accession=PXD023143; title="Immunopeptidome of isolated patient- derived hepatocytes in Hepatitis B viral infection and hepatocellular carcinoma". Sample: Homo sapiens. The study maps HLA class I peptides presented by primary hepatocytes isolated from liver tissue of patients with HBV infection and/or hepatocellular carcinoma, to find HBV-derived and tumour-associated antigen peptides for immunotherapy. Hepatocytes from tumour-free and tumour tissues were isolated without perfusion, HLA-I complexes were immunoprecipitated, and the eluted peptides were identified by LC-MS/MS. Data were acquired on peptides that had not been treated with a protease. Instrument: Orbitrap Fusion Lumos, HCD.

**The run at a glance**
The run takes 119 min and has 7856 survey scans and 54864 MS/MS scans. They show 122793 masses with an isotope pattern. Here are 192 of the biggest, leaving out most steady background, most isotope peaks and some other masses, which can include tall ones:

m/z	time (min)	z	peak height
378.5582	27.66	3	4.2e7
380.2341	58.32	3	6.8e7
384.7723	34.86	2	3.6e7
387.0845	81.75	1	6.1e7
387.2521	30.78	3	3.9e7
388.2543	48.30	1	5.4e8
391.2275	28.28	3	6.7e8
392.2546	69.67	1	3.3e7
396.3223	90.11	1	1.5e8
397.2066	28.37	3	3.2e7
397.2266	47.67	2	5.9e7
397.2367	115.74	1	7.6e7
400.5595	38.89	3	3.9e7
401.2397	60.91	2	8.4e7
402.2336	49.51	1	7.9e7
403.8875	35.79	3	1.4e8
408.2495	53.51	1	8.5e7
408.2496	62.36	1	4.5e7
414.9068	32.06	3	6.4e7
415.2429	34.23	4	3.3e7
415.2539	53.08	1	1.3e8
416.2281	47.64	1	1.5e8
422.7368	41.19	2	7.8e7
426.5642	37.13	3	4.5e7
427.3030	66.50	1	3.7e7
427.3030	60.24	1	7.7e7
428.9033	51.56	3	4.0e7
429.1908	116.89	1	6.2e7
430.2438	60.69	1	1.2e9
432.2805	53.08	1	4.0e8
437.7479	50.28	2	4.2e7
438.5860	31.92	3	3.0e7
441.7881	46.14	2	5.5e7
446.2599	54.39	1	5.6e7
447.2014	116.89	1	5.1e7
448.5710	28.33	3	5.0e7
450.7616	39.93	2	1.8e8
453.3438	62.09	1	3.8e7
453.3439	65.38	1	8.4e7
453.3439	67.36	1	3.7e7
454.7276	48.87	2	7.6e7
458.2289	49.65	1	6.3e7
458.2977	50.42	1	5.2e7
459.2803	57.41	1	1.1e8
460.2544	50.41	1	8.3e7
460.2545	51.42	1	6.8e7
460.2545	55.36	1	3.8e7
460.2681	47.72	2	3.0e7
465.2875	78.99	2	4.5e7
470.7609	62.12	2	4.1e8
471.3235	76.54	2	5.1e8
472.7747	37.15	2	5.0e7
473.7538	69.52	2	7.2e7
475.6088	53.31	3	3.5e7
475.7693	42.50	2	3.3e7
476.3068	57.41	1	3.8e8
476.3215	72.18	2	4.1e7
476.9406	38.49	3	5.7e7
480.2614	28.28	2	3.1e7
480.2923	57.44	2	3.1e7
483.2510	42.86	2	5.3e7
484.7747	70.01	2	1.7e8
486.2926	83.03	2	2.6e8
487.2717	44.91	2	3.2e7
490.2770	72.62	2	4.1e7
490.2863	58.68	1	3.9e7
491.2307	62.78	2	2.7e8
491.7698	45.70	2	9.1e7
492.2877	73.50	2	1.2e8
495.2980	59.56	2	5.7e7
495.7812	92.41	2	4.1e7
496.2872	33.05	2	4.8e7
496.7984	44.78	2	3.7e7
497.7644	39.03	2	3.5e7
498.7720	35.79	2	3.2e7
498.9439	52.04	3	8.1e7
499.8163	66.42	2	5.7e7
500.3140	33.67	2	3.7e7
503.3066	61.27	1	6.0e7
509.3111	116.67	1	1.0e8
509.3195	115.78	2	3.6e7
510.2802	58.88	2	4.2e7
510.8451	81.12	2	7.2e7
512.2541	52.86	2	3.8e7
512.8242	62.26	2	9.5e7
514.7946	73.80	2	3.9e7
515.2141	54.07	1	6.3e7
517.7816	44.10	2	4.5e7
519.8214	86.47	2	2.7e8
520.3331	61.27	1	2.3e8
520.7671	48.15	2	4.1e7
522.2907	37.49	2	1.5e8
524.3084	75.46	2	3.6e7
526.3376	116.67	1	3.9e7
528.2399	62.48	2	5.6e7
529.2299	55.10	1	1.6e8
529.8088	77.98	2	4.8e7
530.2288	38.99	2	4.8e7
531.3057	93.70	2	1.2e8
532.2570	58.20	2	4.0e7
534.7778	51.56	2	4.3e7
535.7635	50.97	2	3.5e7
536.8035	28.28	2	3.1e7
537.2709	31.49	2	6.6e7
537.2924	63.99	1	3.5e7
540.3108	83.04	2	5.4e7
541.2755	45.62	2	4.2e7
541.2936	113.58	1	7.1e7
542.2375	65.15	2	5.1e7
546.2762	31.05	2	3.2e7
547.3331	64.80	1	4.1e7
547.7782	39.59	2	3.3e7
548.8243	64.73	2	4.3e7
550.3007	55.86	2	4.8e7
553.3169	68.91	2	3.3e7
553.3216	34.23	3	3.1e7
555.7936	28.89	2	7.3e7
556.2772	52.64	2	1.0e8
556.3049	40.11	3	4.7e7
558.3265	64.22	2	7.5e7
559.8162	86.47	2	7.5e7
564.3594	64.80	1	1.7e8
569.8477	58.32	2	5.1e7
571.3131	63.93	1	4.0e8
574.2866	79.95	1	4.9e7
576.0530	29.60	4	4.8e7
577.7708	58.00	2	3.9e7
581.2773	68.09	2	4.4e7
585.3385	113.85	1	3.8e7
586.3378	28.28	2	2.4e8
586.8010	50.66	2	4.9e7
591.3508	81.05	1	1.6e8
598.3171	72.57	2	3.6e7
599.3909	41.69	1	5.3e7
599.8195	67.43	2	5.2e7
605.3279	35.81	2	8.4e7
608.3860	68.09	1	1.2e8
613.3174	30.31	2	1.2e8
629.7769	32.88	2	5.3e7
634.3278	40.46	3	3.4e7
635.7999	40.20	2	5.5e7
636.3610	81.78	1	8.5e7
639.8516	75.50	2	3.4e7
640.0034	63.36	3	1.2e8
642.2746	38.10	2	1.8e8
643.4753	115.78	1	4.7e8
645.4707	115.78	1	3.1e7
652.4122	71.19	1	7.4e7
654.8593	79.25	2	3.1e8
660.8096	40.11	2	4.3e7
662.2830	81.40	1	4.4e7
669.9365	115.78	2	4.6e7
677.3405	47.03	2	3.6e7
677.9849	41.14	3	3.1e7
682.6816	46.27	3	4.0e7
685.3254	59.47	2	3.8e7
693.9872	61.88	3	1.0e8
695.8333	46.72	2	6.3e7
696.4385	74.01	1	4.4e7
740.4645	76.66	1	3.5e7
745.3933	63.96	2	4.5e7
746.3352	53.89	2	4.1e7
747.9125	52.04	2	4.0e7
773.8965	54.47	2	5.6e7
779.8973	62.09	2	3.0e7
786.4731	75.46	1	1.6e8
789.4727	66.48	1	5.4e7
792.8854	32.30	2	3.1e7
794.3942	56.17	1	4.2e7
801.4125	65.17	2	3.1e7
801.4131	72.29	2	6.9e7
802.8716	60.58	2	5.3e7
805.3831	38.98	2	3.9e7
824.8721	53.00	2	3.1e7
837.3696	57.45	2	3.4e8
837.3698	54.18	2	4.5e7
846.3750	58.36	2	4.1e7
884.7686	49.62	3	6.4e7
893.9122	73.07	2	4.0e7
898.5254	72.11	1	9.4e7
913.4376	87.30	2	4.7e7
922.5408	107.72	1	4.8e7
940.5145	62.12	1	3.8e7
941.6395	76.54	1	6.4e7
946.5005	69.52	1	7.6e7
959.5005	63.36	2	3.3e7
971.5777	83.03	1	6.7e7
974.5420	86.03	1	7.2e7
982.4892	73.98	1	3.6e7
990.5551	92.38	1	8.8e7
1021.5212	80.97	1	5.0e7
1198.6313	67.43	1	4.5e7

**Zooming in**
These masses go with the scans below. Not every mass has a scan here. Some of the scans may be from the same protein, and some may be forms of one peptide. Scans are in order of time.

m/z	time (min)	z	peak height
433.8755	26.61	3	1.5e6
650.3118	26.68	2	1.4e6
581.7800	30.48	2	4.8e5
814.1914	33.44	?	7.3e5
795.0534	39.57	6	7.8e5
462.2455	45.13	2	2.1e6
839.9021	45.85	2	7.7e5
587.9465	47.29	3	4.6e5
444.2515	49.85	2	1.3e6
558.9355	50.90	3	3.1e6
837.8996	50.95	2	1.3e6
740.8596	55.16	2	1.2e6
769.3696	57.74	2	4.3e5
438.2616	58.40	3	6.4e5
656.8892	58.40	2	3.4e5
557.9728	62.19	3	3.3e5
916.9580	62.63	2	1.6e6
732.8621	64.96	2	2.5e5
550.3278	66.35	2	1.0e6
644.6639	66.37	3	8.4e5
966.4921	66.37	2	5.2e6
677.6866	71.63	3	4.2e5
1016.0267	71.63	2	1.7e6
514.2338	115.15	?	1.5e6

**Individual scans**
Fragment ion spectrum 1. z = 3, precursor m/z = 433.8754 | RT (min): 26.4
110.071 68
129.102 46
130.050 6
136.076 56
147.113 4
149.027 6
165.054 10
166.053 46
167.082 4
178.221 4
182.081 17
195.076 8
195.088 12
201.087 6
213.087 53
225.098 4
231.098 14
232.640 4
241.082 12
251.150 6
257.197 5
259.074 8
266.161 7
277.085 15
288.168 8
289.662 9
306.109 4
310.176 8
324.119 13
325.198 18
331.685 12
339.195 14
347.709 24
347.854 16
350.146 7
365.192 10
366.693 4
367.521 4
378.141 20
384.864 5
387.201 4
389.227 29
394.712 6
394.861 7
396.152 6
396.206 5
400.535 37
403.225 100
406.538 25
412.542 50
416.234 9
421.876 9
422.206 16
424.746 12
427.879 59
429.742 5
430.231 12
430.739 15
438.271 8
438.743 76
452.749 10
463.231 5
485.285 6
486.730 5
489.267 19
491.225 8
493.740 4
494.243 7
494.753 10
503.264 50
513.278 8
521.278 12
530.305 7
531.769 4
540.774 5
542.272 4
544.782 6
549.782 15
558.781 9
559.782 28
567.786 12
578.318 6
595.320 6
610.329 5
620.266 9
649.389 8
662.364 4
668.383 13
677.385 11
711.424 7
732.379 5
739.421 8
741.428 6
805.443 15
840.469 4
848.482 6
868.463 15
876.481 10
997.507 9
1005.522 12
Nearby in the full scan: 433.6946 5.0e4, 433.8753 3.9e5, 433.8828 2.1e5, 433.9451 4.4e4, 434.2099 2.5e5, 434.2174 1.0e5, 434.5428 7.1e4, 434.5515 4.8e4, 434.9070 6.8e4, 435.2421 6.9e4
Matches: {"HGLRNVQAEEM[Oxidation]": "near certain, 99%"}
Peak assignments: 110.071: imm H, 166.053: y1+, 195.088: b2+, 231.098: y2-CH4SO+, 232.640: b4++, 277.085: y2-H2O+, 289.662: b5++, 339.195: b6++, 394.712: b7-NH3++, 403.225: b7++, 412.542: precursor-CH4SO+++, 429.742: b8-H2O++, 430.231: b8-NH3++, 438.743: b8++, 494.753: b9-NH3++, 503.264: b9++, 558.781: b10-H2O++, 567.786: b10++, 578.318: b5+, 649.389: a6+, 677.385: b6+, 805.443: b7+, 848.482: a8+, 876.481: b8+, 1005.522: b9+

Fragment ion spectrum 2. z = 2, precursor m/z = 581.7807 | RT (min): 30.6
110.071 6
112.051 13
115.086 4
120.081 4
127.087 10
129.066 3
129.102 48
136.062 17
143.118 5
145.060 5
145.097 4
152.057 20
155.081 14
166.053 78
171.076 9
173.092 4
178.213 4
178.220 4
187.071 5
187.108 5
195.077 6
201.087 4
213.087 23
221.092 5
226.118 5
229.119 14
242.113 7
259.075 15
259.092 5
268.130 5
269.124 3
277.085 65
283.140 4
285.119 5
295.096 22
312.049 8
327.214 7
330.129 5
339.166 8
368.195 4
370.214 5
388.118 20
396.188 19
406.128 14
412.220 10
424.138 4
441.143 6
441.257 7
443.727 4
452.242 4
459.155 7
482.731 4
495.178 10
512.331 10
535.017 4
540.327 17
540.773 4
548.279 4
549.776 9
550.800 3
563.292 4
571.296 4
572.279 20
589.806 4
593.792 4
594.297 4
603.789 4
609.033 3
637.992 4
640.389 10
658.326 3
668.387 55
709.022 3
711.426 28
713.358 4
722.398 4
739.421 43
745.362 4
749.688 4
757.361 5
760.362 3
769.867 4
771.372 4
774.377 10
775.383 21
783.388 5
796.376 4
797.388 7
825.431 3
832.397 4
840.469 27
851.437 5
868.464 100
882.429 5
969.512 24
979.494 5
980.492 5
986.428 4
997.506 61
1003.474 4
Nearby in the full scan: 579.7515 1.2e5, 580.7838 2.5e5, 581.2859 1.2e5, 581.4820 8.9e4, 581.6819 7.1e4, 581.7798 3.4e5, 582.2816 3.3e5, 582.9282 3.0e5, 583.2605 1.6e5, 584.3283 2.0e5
Relative to scan 1, the neutral mass is about 137.06 Da lighter. Shared peaks include that scan's y1+. Shifted by that mass, divided by the ion's charge: scan 1's b5+ to 441.257 (b4+ here), b6+ to 540.327 (b5+ here), b7+ to 668.387 (b6+ here), b8+ to 739.421 (b7+ here), b8++ to 370.214 (b7++ here).
Matches: {"GLRNVQAEEM[Oxidation]": "near certain, 99%"}
Peak assignments: 143.118: a2+, 166.053: y1+, 173.092: internal AE-CO, 201.087: internal AE, 259.092: internal EE, 277.085: y2-H2O+, 295.096: y2+, 327.214: b3+, 330.129: internal AEE, 370.214: b7++, 406.128: y3-H2O+, 424.138: y3+, 441.257: b4+, 495.178: y4+, 512.331: a5+, 540.327: b5+, 640.389: a6+, 668.387: b6+, 711.426: a7+, 722.398: b7-NH3+, 739.421: b7+, 840.469: a8+, 851.437: b8-NH3+, 868.464: b8+, 969.512: a9+, 979.494: b9-H2O+, 980.492: b9-H2O+ 13C, 997.506: b9+

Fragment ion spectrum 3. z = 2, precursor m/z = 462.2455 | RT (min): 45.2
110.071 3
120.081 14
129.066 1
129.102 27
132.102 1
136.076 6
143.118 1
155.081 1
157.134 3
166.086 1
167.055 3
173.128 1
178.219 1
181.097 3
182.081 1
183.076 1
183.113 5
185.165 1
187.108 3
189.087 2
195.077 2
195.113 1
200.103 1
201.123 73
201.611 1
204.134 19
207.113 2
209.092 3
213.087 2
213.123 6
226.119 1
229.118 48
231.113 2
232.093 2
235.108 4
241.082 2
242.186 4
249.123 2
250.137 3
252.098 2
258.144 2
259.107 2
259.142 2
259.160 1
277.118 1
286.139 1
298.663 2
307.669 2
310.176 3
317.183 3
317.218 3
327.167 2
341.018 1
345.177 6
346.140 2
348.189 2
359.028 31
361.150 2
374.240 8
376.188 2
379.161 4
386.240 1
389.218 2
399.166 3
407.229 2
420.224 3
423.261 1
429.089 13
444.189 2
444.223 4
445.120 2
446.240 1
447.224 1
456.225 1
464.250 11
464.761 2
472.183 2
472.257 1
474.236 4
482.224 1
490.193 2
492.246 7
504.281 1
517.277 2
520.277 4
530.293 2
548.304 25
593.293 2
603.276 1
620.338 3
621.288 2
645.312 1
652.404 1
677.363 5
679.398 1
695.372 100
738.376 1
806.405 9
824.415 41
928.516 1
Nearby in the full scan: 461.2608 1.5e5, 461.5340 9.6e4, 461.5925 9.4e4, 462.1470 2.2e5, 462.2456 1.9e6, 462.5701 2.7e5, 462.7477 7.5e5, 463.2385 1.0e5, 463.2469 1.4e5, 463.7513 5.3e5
Matches: {"VEFSSGLKG": "very likely, 95%"}
Peak assignments: 120.081: imm F, 187.108: y2-NH3+, 201.123: a2+, 204.134: y2+, 207.113: internal FS-CO, 229.118: b2+, 232.093: internal SSG, 235.108: internal FS, 242.186: internal LK, 249.123: internal EF-CO, 258.144: internal SGL, 259.107: internal EF-H2O, 277.118: internal EF, 317.218: y3+, 345.177: internal SSGL, 348.189: y7++, 374.240: y4+, 376.188: b3+, 379.161: internal FSSG, 386.240: internal SGLK, 530.293: y6-H2O+, 548.304: y6+, 677.363: y7-H2O+, 695.372: y7+, 806.405: y8-H2O+, 824.415: y8+

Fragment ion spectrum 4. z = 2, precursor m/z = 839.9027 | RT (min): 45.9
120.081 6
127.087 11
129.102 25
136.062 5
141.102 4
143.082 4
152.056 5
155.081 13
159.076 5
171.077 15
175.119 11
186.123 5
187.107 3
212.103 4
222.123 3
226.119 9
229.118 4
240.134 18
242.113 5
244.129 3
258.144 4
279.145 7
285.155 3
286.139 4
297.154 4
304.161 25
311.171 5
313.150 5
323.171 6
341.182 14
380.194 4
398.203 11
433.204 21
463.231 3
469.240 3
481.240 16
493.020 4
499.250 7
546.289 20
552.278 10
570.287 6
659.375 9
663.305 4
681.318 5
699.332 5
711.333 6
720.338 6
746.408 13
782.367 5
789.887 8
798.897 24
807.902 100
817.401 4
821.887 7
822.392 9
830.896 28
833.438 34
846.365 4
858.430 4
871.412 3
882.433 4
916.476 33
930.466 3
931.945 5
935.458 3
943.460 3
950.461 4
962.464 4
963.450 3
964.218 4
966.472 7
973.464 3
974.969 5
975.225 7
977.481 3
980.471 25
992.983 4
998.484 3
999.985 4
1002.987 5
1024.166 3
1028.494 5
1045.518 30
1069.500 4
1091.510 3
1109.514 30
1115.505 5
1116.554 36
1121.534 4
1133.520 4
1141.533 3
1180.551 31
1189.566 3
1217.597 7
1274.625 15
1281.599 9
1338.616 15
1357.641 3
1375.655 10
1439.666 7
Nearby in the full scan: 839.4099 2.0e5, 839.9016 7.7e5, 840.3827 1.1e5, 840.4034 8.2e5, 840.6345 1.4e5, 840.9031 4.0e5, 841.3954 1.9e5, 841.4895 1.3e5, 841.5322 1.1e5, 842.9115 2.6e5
Matches: {"[Gln->pyro-Glu]-QKTGTAEM[Oxidation]SSILEER": "near certain, 99%"}
Peak assignments: 159.076: internal TG, 175.119: y1+, 222.123: b2-H2O+, 240.134: b2+, 304.161: y2+, 323.171: b3-H2O+, 341.182: b3+, 380.194: b4-H2O+, 398.203: b4+, 433.204: y3+, 481.240: b5-H2O+, 499.250: b5+, 546.289: y4+, 552.278: b6-H2O+, 570.287: b6+, 659.375: y5+, 681.318: b7-H2O+, 699.332: b7+, 711.333: y13-H2O++, 720.338: y13++, 746.408: y6+, 782.367: b8-CH4SO+, 807.902: precursor-CH4SO++, 830.896: precursor-H2O++, 833.438: y7+, 846.365: b8+, 916.476: y8-CH4SO+, 962.464: y8-H2O+, 963.450: y8-NH3+, 980.471: y8+, 1045.518: y9-CH4SO+, 1091.510: y9-H2O+, 1109.514: y9+, 1115.505: b11-H2O+, 1116.554: y10-CH4SO+, 1133.520: b11+, 1180.551: y10+, 1217.597: y11-CH4SO+, 1274.625: y12-CH4SO+, 1281.599: y11+, 1338.616: y12+, 1357.641: b13-H2O+, 1439.666: y13+

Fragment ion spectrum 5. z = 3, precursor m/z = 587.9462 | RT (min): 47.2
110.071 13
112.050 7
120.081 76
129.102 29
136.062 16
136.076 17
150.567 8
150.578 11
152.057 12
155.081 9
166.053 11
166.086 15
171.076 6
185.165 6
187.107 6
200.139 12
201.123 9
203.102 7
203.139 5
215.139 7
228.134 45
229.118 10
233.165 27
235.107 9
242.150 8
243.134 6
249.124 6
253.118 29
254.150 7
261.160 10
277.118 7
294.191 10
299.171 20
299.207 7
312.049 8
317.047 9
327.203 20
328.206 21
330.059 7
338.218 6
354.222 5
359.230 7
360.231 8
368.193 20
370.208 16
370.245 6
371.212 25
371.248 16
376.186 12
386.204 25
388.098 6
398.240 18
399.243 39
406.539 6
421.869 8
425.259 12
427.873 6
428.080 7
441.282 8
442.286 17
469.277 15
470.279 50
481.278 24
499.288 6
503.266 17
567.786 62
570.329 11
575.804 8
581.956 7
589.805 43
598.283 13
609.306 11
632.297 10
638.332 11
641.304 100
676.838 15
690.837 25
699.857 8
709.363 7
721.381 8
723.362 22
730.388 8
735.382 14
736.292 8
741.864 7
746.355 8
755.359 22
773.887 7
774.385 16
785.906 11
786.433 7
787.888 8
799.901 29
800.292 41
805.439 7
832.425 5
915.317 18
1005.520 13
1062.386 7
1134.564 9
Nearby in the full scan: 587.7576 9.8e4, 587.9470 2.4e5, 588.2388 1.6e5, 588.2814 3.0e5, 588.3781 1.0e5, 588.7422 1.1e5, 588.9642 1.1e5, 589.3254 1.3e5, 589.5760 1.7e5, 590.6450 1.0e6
Compared with scan 1, the neutral mass is about 462.21 Da heavier. Shared peaks include scan 1's b7+, b9+, b9++ and b10++.
Matches: {"HGLRNVQAEEM[Oxidation]VEFS": "very likely, 90%"}
Peak assignments: 110.071: imm H, 120.081: imm F, 235.107: y2-H2O+, 253.118: y2+, 299.171: internal VQA, 376.186: internal VEF, 503.266: b9++, 567.786: b10++, 632.297: b11-H2O++, 641.304: b11++, 690.837: b12++, 746.355: b13-H2O++, 755.359: b13++, 805.439: b7+, 1005.520: b9+, 1134.564: b10+

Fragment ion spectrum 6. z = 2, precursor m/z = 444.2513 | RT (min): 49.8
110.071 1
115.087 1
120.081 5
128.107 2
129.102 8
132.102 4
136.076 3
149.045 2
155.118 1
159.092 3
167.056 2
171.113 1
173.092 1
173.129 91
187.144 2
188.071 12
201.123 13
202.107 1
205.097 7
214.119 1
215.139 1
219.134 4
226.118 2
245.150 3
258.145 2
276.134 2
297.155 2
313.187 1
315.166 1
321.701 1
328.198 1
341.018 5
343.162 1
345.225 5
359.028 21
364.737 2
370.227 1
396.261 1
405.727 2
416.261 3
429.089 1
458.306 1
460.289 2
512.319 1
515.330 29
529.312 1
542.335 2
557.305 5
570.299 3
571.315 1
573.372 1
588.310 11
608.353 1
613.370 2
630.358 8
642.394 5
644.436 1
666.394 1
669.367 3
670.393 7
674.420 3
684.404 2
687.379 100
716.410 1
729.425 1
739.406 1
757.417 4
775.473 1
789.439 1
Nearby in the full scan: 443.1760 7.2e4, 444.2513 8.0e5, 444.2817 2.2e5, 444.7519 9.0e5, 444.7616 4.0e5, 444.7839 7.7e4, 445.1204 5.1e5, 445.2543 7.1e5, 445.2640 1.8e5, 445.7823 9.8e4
Matches: {"SIGDGIARV": "near certain, 99%"}
Peak assignments: 171.113: internal IG, 173.129: a2+, 201.123: b2+, 258.145: b3+, 328.198: y3-NH3+, 343.162: internal IGDG, 345.225: y3+, 458.306: y4+, 515.330: y5+, 630.358: y6+, 669.367: y7-H2O+, 687.379: y7+

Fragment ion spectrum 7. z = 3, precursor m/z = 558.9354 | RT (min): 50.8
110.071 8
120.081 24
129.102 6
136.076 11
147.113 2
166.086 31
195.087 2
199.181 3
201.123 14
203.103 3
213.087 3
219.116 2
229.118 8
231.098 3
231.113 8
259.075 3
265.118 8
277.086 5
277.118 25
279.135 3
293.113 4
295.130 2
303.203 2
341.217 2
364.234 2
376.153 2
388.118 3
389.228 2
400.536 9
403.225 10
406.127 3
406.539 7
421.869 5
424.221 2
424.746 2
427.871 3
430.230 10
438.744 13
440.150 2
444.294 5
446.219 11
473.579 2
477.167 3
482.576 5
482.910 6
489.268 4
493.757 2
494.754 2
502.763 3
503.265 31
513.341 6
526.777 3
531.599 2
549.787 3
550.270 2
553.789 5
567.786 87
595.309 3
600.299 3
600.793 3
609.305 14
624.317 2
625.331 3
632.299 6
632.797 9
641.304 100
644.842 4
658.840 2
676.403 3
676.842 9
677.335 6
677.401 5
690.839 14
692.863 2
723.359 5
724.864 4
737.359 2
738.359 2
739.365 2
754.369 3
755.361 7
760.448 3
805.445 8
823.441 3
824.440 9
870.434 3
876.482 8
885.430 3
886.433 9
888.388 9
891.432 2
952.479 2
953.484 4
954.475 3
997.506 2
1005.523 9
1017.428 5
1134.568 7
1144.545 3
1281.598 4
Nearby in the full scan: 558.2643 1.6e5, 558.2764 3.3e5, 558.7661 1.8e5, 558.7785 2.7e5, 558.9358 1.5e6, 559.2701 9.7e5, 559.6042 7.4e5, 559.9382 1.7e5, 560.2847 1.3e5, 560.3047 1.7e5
Relative to scan 5, the neutral mass is about 87.03 Da lighter. The peaks in common include that scan's b7+, b9+, b9++, b10+, b10++, b11++, b12++ and b13++. Shifted by that mass: scan 5's y2+ to 166.086 (y1+ here).
Matches: {"HGLRNVQAEEM[Oxidation]VEF": "near certain, 99%"}
Peak assignments: 110.071: imm H, 120.081: imm F, 166.086: y1+, 195.087: b2+, 201.123: internal VE-CO, 229.118: internal VE, 259.075: internal EM[Oxidation]-H2O, 277.086: internal EM[Oxidation], 277.118: y2-H2O+, 295.130: y2+, 376.153: internal EM[Oxidation]V, 388.118: internal EEM[Oxidation]-H2O, 403.225: b7++, 406.127: internal EEM[Oxidation], 430.230: b8-NH3++, 438.744: b8++, 477.167: internal AEEM[Oxidation], 494.754: b9-NH3++, 503.265: b9++, 567.786: b10++, 632.299: b11-H2O++, 632.797: b11-NH3++, 641.304: b11++, 690.839: b12++, 755.361: b13++, 805.445: b7+, 876.482: b8+, 1005.523: b9+, 1134.568: b10+, 1281.598: b11+
Probably mixed in: YEM[Oxidation]YPLGVK (2+), giving 147.113: y1+, 293.113: b2+, 303.203: y3+, 440.150: b3+, 513.341: y5+, 676.403: y6+, 823.441: y7+, 952.479: y8+

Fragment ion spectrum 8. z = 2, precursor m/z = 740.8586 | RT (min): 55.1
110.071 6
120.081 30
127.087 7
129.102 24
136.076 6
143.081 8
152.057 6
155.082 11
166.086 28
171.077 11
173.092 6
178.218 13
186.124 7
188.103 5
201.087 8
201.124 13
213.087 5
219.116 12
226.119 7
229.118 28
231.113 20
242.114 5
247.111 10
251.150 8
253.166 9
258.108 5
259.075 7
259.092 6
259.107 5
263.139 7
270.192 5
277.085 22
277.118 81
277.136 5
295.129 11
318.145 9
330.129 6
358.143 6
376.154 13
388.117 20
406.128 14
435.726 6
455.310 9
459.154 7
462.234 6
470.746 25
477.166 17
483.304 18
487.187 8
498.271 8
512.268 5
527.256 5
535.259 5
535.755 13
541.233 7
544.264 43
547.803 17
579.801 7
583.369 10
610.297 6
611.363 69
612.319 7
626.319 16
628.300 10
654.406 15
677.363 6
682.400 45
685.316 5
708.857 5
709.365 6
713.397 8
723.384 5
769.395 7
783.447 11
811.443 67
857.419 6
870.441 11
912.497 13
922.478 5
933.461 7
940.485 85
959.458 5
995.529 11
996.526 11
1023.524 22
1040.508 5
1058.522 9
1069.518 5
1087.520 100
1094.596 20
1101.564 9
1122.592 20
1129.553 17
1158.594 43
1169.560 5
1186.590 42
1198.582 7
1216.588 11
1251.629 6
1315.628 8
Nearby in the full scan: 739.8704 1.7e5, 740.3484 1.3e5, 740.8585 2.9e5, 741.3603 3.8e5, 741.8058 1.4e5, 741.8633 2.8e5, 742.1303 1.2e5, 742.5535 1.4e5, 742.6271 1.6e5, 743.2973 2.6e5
Relative to scan 7, this peptide measures about 194.08 Da lighter. Recurring here: scan 7's y1+ and y2+. Shifted by that mass, divided by the ion's charge: that scan's b7+ to 611.363 (b5+ here), b8+ to 682.400 (b6+ here), b9+ to 811.443 (b7+ here), b10+ to 940.485 (b8+ here), b10++ to 470.746 (b8++ here).
Matches: {"LRNVQAEEM[Oxidation]VEF": "near certain, 99%"}
Peak assignments: 120.081: imm F, 166.086: y1+, 173.092: internal AE-CO, 201.087: internal AE, 201.124: internal VE-CO, 219.116: internal M[Oxidation]V-CO, 229.118: internal VE, 247.111: internal M[Oxidation]V, 253.166: b2-NH3+, 259.075: internal EM[Oxidation]-H2O, 259.092: internal EE, 270.192: b2+, 277.085: internal EM[Oxidation], 277.118: y2-H2O+, 295.129: y2+, 330.129: internal AEE, 358.143: internal EM[Oxidation]V-H2O, 376.154: internal EM[Oxidation]V, 388.117: internal EEM[Oxidation]-H2O, 406.128: internal EEM[Oxidation], 455.310: a4+, 462.234: b8-NH3++, 470.746: b8++, 477.166: internal AEEM[Oxidation], 483.304: b4+, 535.259: b9-H2O++, 535.755: b9-NH3++, 541.233: y4+, 544.264: b9++, 583.369: a5+, 611.363: b5+, 654.406: a6+, 682.400: b6+, 708.857: precursor-CH4SO++, 783.447: a7+, 811.443: b7+, 922.478: b8-H2O+, 940.485: b8+, 1023.524: b9-CH4SO+, 1069.518: b9-H2O+, 1087.520: b9+, 1122.592: b10-CH4SO+, 1158.594: a10+, 1169.560: b10-NH3+, 1186.590: b10+, 1251.629: b11-CH4SO+, 1315.628: b11+

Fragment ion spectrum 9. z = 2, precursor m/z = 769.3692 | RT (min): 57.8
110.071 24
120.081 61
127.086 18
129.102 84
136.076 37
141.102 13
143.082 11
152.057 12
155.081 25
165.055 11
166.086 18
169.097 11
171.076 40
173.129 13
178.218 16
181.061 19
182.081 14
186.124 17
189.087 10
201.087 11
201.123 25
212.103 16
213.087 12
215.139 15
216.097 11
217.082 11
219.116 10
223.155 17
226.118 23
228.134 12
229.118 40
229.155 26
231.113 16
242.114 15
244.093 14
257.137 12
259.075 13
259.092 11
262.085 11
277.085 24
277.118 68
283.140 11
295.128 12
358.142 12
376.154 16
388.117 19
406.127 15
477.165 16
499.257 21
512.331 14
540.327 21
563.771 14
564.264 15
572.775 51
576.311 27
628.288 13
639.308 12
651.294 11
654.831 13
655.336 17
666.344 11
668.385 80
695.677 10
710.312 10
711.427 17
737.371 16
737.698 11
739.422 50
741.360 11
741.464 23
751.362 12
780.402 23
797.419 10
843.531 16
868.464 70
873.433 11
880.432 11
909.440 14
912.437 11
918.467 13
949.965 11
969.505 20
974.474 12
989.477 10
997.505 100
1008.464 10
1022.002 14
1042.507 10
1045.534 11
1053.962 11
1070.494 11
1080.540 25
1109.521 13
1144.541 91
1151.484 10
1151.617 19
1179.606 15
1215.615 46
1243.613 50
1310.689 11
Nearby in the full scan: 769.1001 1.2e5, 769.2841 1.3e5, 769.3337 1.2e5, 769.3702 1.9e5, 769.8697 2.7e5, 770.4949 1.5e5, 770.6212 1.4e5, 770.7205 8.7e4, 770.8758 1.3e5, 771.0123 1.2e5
Against scan 8, this peptide measures about 57.02 Da heavier. The peaks in common include scan 8's y1+ and y2+. Shifted by that mass: scan 8's b4+ to 540.327 (b5+ here), b5+ to 668.385 (b6+ here), b6+ to 739.422 (b7+ here), b7+ to 868.464 (b8+ here), b8+ to 997.505 (b9+ here).
Matches: {"GLRNVQAEEM[Oxidation]VEF": "near certain, 99%"}
Peak assignments: 120.081: imm F, 166.086: y1+, 277.118: y2-H2O+, 295.128: y2+, 358.142: internal EM[Oxidation]V-H2O, 376.154: internal EM[Oxidation]V, 388.117: internal EEM[Oxidation]-H2O, 406.127: internal EEM[Oxidation], 477.165: internal AEEM[Oxidation], 499.257: b9++, 512.331: a5+, 540.327: b5+, 563.771: b10-H2O++, 564.264: b10-NH3++, 572.775: b10++, 668.385: b6+, 711.427: a7+, 737.371: precursor-CH4SO++, 739.422: b7+, 868.464: b8+, 969.505: a9+, 997.505: b9+, 1080.540: b10-CH4SO+, 1144.541: b10+, 1179.606: b11-CH4SO+, 1215.615: a11+, 1243.613: b11+

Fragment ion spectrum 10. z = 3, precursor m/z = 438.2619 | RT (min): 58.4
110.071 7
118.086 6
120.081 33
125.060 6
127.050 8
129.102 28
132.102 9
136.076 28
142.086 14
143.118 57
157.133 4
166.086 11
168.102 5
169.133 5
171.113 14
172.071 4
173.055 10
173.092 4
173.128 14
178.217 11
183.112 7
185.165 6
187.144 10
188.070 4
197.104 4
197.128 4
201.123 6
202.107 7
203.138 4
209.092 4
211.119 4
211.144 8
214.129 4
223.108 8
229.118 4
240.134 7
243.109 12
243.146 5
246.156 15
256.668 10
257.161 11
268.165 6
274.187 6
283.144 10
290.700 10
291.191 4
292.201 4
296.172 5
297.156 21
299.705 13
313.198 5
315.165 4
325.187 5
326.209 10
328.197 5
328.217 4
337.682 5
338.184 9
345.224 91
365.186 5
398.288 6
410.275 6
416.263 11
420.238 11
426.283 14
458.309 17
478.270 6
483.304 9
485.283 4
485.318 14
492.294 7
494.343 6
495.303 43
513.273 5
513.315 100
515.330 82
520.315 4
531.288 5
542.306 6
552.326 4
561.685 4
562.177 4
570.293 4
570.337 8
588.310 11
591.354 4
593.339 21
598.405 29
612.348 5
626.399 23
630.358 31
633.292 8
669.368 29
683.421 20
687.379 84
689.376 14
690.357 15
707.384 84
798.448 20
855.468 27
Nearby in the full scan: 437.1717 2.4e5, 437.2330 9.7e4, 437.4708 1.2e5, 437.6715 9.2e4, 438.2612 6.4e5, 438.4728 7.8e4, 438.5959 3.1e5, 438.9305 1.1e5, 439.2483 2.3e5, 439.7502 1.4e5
Against scan 6, the neutral mass is about 425.28 Da heavier. Recurring here: scan 6's y3+, y4+, y5+, y6+ and y7+. Shifted by that mass: scan 6's b2+ to 626.399 (b6+ here), b3+ to 683.421 (b7+ here).
Matches: {"GRVLSIGDGIARV": "near certain, 99%"}
Peak assignments: 118.086: y1+, 143.118: internal IG-CO, 171.113: internal IG, 173.055: internal GD, 173.128: internal LS-CO, 183.112: internal LS-H2O, 197.104: b2-NH3+, 201.123: internal LS, 214.129: b2+, 257.161: b5++, 274.187: y2+, 296.172: b3-NH3+, 313.198: b3+, 328.197: y3-NH3+, 345.224: y3+, 398.288: a4+, 426.283: b4+, 458.309: y4+, 485.318: a5+, 495.303: b5-H2O+, 513.315: b5+, 515.330: y5+, 598.405: a6+, 612.348: y6-H2O+, 626.399: b6+, 630.358: y6+, 669.368: y7-H2O+, 683.421: b7+, 687.379: y7+, 798.448: b8+, 855.468: b9+

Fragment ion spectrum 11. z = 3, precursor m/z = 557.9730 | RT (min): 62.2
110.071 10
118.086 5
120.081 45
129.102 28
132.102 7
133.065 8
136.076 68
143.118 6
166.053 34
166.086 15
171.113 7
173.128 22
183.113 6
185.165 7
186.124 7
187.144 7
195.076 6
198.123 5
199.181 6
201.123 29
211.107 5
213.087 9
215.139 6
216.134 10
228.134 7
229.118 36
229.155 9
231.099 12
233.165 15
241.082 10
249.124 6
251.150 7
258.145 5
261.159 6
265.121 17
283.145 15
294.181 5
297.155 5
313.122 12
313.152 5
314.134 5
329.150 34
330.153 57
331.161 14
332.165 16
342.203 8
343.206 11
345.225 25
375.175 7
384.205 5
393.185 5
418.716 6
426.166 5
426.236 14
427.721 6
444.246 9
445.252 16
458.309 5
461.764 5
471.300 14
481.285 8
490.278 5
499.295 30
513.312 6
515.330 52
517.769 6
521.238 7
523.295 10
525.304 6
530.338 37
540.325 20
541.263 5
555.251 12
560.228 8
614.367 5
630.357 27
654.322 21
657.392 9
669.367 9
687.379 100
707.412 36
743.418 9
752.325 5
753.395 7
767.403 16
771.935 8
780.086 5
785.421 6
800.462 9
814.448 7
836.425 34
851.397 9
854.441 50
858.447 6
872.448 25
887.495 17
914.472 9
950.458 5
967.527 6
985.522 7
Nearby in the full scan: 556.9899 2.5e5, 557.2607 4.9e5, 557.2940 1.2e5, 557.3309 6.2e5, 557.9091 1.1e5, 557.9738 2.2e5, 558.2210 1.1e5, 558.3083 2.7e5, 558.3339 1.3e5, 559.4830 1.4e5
Compared with scan 10, this peptide measures about 359.13 Da heavier. Recurring here: that scan's y1+, y3+, y4+, y5+, y6+ and y7+. Shifted by that mass: scan 10's b4+ to 785.421 (b7+ here), b5+ to 872.448 (b8+ here), b6+ to 985.522 (b9+ here).
Matches: {"EETGRVLSIGDGIARV": "near certain, 99%"}
Peak assignments: 118.086: y1+, 231.099: a2+, 241.082: b2-H2O+, 258.145: internal SIG, 345.225: y3+, 384.205: b7-H2O++, 427.721: b8-H2O++, 458.309: y4+, 515.330: y5+, 555.251: b5-H2O+, 630.357: y6+, 654.322: b6-H2O+, 669.367: y7-H2O+, 687.379: y7+, 707.412: y14++, 767.403: b7-H2O+, 771.935: y15++, 785.421: b7+, 800.462: y8+, 854.441: b8-H2O+, 872.448: b8+, 887.495: y9+, 967.527: b9-H2O+, 985.522: b9+

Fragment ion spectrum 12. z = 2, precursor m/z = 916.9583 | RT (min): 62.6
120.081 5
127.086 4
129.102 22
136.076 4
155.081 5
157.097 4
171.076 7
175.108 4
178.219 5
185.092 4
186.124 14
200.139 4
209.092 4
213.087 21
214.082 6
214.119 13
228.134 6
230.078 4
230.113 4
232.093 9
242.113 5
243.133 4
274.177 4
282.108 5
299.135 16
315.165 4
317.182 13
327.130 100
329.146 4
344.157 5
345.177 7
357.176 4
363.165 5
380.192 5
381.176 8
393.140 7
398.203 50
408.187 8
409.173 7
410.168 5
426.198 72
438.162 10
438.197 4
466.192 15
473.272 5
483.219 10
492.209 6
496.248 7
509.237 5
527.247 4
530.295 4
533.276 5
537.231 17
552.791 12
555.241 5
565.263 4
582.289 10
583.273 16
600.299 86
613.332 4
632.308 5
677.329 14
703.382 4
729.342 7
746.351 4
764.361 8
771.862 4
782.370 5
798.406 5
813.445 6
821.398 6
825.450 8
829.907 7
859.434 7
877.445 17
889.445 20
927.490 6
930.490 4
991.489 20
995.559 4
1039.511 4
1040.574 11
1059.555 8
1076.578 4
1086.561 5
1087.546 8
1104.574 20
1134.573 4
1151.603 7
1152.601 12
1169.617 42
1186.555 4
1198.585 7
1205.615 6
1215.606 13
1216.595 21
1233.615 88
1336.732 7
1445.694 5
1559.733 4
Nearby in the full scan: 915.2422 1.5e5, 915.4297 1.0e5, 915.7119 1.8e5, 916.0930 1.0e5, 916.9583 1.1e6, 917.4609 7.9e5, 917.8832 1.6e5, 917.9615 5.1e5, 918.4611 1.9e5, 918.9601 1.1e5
Matches: {"SSGLKGM[Oxidation]SLNLEPDNVGV": "near certain, 99%"}
Peak assignments: 157.097: y2-H2O+, 175.108: y2+, 214.082: b3-H2O+, 232.093: b3+, 274.177: y3+, 315.165: internal SLN, 317.182: a4+, 327.130: internal PDN, 329.146: internal DNV, 345.177: b4+, 357.176: internal NLE, 426.198: internal PDNV, 473.272: b5+, 483.219: internal PDNVG, 496.248: b10++, 530.295: b6+, 552.791: b11++, 582.289: y6-H2O+, 583.273: y6-NH3+, 600.299: y6+, 613.332: b7-CH4SO+, 677.329: b7+, 729.342: y7+, 746.351: b8-H2O+, 764.361: b8+, 771.862: b15-NH3++, 813.445: b9-CH4SO+, 821.398: b16-NH3++, 829.907: b16++, 859.434: b9-H2O+, 877.445: b9+, 927.490: b10-CH4SO+, 991.489: b10+, 1040.574: b11-CH4SO+, 1076.578: a11+, 1086.561: b11-H2O+, 1087.546: b11-NH3+, 1104.574: b11+, 1169.617: b12-CH4SO+, 1205.615: a12+, 1215.606: b12-H2O+, 1216.595: b12-NH3+, 1233.615: b12+, 1445.694: b14+, 1559.733: b15+

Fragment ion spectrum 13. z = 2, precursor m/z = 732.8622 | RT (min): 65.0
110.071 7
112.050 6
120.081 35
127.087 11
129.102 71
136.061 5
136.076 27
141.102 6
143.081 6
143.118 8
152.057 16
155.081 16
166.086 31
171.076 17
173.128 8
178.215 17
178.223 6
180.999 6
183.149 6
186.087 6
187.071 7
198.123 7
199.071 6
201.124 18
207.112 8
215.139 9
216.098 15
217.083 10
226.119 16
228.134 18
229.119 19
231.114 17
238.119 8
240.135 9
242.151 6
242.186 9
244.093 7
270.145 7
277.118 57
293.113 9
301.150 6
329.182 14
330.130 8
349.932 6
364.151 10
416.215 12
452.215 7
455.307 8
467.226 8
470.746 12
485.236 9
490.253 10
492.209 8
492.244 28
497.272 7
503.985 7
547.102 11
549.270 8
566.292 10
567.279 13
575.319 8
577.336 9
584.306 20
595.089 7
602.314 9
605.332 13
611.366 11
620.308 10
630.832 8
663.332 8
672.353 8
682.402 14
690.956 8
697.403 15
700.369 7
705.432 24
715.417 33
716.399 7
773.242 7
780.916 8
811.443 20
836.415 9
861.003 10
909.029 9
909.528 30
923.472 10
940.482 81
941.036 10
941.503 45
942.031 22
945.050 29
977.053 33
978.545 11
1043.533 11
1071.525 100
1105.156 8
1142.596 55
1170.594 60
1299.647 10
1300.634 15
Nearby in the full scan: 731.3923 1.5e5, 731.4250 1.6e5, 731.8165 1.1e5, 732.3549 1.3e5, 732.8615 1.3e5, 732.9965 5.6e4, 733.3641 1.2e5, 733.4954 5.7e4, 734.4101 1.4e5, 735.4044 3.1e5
Against scan 8, this peptide measures about 15.99 Da lighter. The peaks in common include that scan's b5+, b6+, b7+, b8+, b8++ and y1+. Shifted by that mass: that scan's b9+ to 1071.525, b10+ to 1170.594, b11+ to 1299.647.
Matches: {"LRNVQAEEMVEF": "near certain, 99%"}
Peak assignments: 120.081: imm F, 166.086: y1+, 277.118: y2-H2O+, 330.130: internal AEE, 470.746: b8++, 611.366: b5+, 682.402: b6+, 811.443: b7+, 940.482: b8+, 1043.533: a9+, 1071.525: b9+, 1142.596: a10+, 1170.594: b10+, 1299.647: b11+

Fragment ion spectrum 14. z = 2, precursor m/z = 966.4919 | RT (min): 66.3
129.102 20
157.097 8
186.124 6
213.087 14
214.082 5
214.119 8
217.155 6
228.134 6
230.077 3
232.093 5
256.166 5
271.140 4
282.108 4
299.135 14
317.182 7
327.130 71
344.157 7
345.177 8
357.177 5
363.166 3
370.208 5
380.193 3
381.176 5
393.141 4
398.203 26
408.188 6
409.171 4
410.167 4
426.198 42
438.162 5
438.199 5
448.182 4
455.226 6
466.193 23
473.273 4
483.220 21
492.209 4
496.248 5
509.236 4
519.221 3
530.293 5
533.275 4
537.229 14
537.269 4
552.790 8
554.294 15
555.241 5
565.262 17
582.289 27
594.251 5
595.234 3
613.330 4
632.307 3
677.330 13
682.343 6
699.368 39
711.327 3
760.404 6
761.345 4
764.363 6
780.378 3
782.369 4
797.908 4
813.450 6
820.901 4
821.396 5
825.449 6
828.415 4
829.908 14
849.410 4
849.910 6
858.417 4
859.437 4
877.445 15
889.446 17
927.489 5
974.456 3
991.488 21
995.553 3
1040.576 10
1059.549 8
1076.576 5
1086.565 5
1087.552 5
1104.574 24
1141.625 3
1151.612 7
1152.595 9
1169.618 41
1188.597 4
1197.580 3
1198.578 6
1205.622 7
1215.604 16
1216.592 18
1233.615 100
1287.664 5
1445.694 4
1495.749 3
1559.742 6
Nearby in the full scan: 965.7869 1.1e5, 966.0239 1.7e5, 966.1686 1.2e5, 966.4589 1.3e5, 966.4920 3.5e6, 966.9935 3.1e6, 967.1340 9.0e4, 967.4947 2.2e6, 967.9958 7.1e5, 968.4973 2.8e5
Relative to scan 12, the neutral mass is about 99.07 Da heavier. Shared peaks include that scan's b10+, b10++, b11+, b11++, b12+, b14+, b15+ and b16++. Shifted by that mass: that scan's y6+ to 699.368 (y7+ here), y7+ to 828.415 (y8+ here).
Matches: {"SSGLKGM[Oxidation]SLNLEPDNVGVV": "near certain, 99%"}
Peak assignments: 214.082: b3-H2O+, 217.155: y2+, 232.093: b3+, 256.166: y3-H2O+, 271.140: internal NVG, 317.182: a4+, 327.130: internal PDN, 345.177: b4+, 357.177: internal NLE, 370.208: internal NVGV, 426.198: internal PDNV, 473.273: b5+, 483.220: internal PDNVG, 496.248: b10++, 530.293: b6+, 552.790: b11++, 582.289: internal PDNVGV, 613.330: b7-CH4SO+, 677.330: b7+, 682.343: y7-NH3+, 699.368: y7+, 764.363: b8+, 780.378: b15++, 813.450: b9-CH4SO+, 820.901: b16-H2O++, 821.396: b16-NH3++, 828.415: y8+, 829.908: b16++, 849.410: b17-H2O++, 849.910: b17-NH3++, 858.417: b17++, 859.437: b9-H2O+, 877.445: b9+, 927.489: b10-CH4SO+, 974.456: b10-NH3+, 991.488: b10+, 1040.576: b11-CH4SO+, 1076.576: a11+, 1086.565: b11-H2O+, 1087.552: b11-NH3+, 1104.574: b11+, 1169.618: b12-CH4SO+, 1205.622: a12+, 1215.604: b12-H2O+, 1216.592: b12-NH3+, 1233.615: b12+, 1445.694: b14+, 1495.749: b15-CH4SO+, 1559.742: b15+

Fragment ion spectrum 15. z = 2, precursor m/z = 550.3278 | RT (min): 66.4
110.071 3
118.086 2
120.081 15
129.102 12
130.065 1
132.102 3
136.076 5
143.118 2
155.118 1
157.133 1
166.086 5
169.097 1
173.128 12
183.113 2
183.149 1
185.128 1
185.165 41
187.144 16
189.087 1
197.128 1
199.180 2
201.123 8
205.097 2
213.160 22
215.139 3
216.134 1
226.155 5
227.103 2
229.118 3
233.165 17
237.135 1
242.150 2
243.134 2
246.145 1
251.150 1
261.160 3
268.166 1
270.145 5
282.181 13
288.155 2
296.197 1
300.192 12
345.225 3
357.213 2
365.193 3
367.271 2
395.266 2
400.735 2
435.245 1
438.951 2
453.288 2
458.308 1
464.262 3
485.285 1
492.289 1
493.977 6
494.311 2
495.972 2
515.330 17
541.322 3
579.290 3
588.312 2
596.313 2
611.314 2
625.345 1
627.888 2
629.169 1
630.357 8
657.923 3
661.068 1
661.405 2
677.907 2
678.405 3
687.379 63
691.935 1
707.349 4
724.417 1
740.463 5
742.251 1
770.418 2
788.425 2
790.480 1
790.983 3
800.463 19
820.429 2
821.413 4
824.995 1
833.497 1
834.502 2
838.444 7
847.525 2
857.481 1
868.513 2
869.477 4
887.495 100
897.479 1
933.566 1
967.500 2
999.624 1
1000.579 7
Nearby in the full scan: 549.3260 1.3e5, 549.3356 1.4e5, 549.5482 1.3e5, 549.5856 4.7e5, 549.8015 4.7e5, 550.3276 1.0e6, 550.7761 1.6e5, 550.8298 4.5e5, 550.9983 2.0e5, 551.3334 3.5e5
Against scan 6, the neutral mass is about 212.15 Da heavier. Recurring here: that scan's y3+, y4+, y5+, y6+ and y7+.
Matches: {"VLSIGDGIARV": "near certain, 99%"}
Peak assignments: 118.086: y1+, 157.133: internal IA-CO, 173.128: internal LS-CO, 183.113: internal LS-H2O, 185.128: internal IA, 185.165: a2+, 201.123: internal LS, 213.160: b2+, 242.150: internal GIA, 282.181: b3-H2O+, 300.192: b3+, 345.225: y3+, 395.266: b4-H2O+, 400.735: y8++, 435.245: y9-H2O++, 458.308: y4+, 515.330: y5+, 541.322: precursor-H2O++, 630.357: y6+, 687.379: y7+, 800.463: y8+, 869.477: y9-H2O+, 887.495: y9+, 1000.579: y10+

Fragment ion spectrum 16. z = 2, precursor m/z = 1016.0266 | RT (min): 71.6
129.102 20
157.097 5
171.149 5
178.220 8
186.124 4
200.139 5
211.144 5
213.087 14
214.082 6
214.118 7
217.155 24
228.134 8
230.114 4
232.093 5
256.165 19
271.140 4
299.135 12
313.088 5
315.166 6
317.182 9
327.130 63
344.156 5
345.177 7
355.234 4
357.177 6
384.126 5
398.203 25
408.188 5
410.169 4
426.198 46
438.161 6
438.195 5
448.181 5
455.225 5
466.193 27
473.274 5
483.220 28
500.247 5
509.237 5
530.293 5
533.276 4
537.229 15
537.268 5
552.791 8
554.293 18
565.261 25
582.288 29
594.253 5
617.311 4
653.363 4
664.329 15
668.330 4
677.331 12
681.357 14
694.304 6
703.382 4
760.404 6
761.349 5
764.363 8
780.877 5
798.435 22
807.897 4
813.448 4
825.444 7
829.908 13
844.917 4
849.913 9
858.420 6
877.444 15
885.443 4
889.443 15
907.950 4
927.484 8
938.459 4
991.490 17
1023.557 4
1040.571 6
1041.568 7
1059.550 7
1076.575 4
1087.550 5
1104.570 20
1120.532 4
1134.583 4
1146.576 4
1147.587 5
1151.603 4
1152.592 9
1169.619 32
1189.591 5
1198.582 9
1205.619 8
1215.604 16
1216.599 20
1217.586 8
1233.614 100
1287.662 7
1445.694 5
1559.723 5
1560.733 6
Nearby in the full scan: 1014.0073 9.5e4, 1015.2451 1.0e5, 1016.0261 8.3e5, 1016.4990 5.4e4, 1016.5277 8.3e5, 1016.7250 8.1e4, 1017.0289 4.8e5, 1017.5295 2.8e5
Compared with scan 14, this peptide measures about 99.07 Da heavier. Shared peaks include scan 14's b11+, b11++, b12+, b14+, b15+, b16++, b17++ and y2+. Shifted by that mass: that scan's y7+ to 798.435 (y8+ here), y8+ to 927.484 (y9+ here).
Matches: {"SSGLKGM[Oxidation]SLNLEPDNVGVVV": "near certain, 99%"}
Peak assignments: 214.082: b3-H2O+, 217.155: y2+, 232.093: b3+, 256.165: internal VGV, 271.140: internal NVG, 315.166: internal SLN, 317.182: a4+, 327.130: internal PDN, 345.177: b4+, 355.234: y4-H2O+, 357.177: internal NLE, 426.198: internal PDNV, 473.274: b5+, 483.220: internal PDNVG, 530.293: b6+, 552.791: b11++, 582.288: internal PDNVGV, 617.311: b12++, 677.331: b7+, 764.363: b8+, 798.435: y8+, 813.448: b9-CH4SO+, 829.908: b16++, 849.913: b17-NH3++, 858.420: b17++, 877.444: b9+, 907.950: b18++, 927.484: y9+, 991.490: b10+, 1040.571: y10+, 1041.568: y10+ 13C, 1076.575: a11+, 1087.550: b11-NH3+, 1104.570: b11+, 1169.619: b12-CH4SO+, 1205.619: a12+, 1215.604: b12-H2O+, 1216.599: b12-NH3+, 1233.614: b12+, 1445.694: b14+, 1559.723: b15+, 1560.733: b15+ 13C

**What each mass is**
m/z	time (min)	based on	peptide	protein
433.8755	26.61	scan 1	HGLRNVQAEEM[Oxidation]	ATP5F1A
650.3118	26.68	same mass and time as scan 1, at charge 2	HGLRNVQAEEM[Oxidation]	ATP5F1A
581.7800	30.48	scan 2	GLRNVQAEEM[Oxidation]	ATP5F1A
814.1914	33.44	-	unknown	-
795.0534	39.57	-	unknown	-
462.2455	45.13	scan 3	VEFSSGLKG	ATP5F1A
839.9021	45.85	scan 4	[Gln->pyro-Glu]-QKTGTAEM[Oxidation]SSILEER	ATP5F1A
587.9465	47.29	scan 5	HGLRNVQAEEM[Oxidation]VEFS	ATP5F1A
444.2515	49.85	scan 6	SIGDGIARV	ATP5F1A
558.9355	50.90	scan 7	HGLRNVQAEEM[Oxidation]VEF	ATP5F1A
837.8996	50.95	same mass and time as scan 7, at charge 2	HGLRNVQAEEM[Oxidation]VEF	ATP5F1A
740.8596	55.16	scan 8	LRNVQAEEM[Oxidation]VEF	ATP5F1A
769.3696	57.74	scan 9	GLRNVQAEEM[Oxidation]VEF	ATP5F1A
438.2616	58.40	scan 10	GRVLSIGDGIARV	ATP5F1A
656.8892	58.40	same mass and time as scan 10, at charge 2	GRVLSIGDGIARV	ATP5F1A
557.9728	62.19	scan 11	EETGRVLSIGDGIARV	ATP5F1A
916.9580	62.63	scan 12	SSGLKGM[Oxidation]SLNLEPDNVGV	ATP5F1A
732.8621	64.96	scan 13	LRNVQAEEMVEF	ATP5F1A
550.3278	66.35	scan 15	VLSIGDGIARV	ATP5F1A
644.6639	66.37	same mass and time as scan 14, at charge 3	SSGLKGM[Oxidation]SLNLEPDNVGVV	ATP5F1A
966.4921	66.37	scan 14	SSGLKGM[Oxidation]SLNLEPDNVGVV	ATP5F1A
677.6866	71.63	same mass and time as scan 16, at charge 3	SSGLKGM[Oxidation]SLNLEPDNVGVVV	ATP5F1A
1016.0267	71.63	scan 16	SSGLKGM[Oxidation]SLNLEPDNVGVVV	ATP5F1A
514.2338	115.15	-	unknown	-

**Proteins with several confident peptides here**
- Scans 1, 2, 3, 4, 5, 6, 7, 8, 9, 10, 11, 12, 13, 14, 15 and 16: 15 peptides of ATP synthase F(1) complex subunit alpha, mitochondrial (ATP5F1A, P25705). These scans cover residues 44-58 and 69-118 of its 553 residues.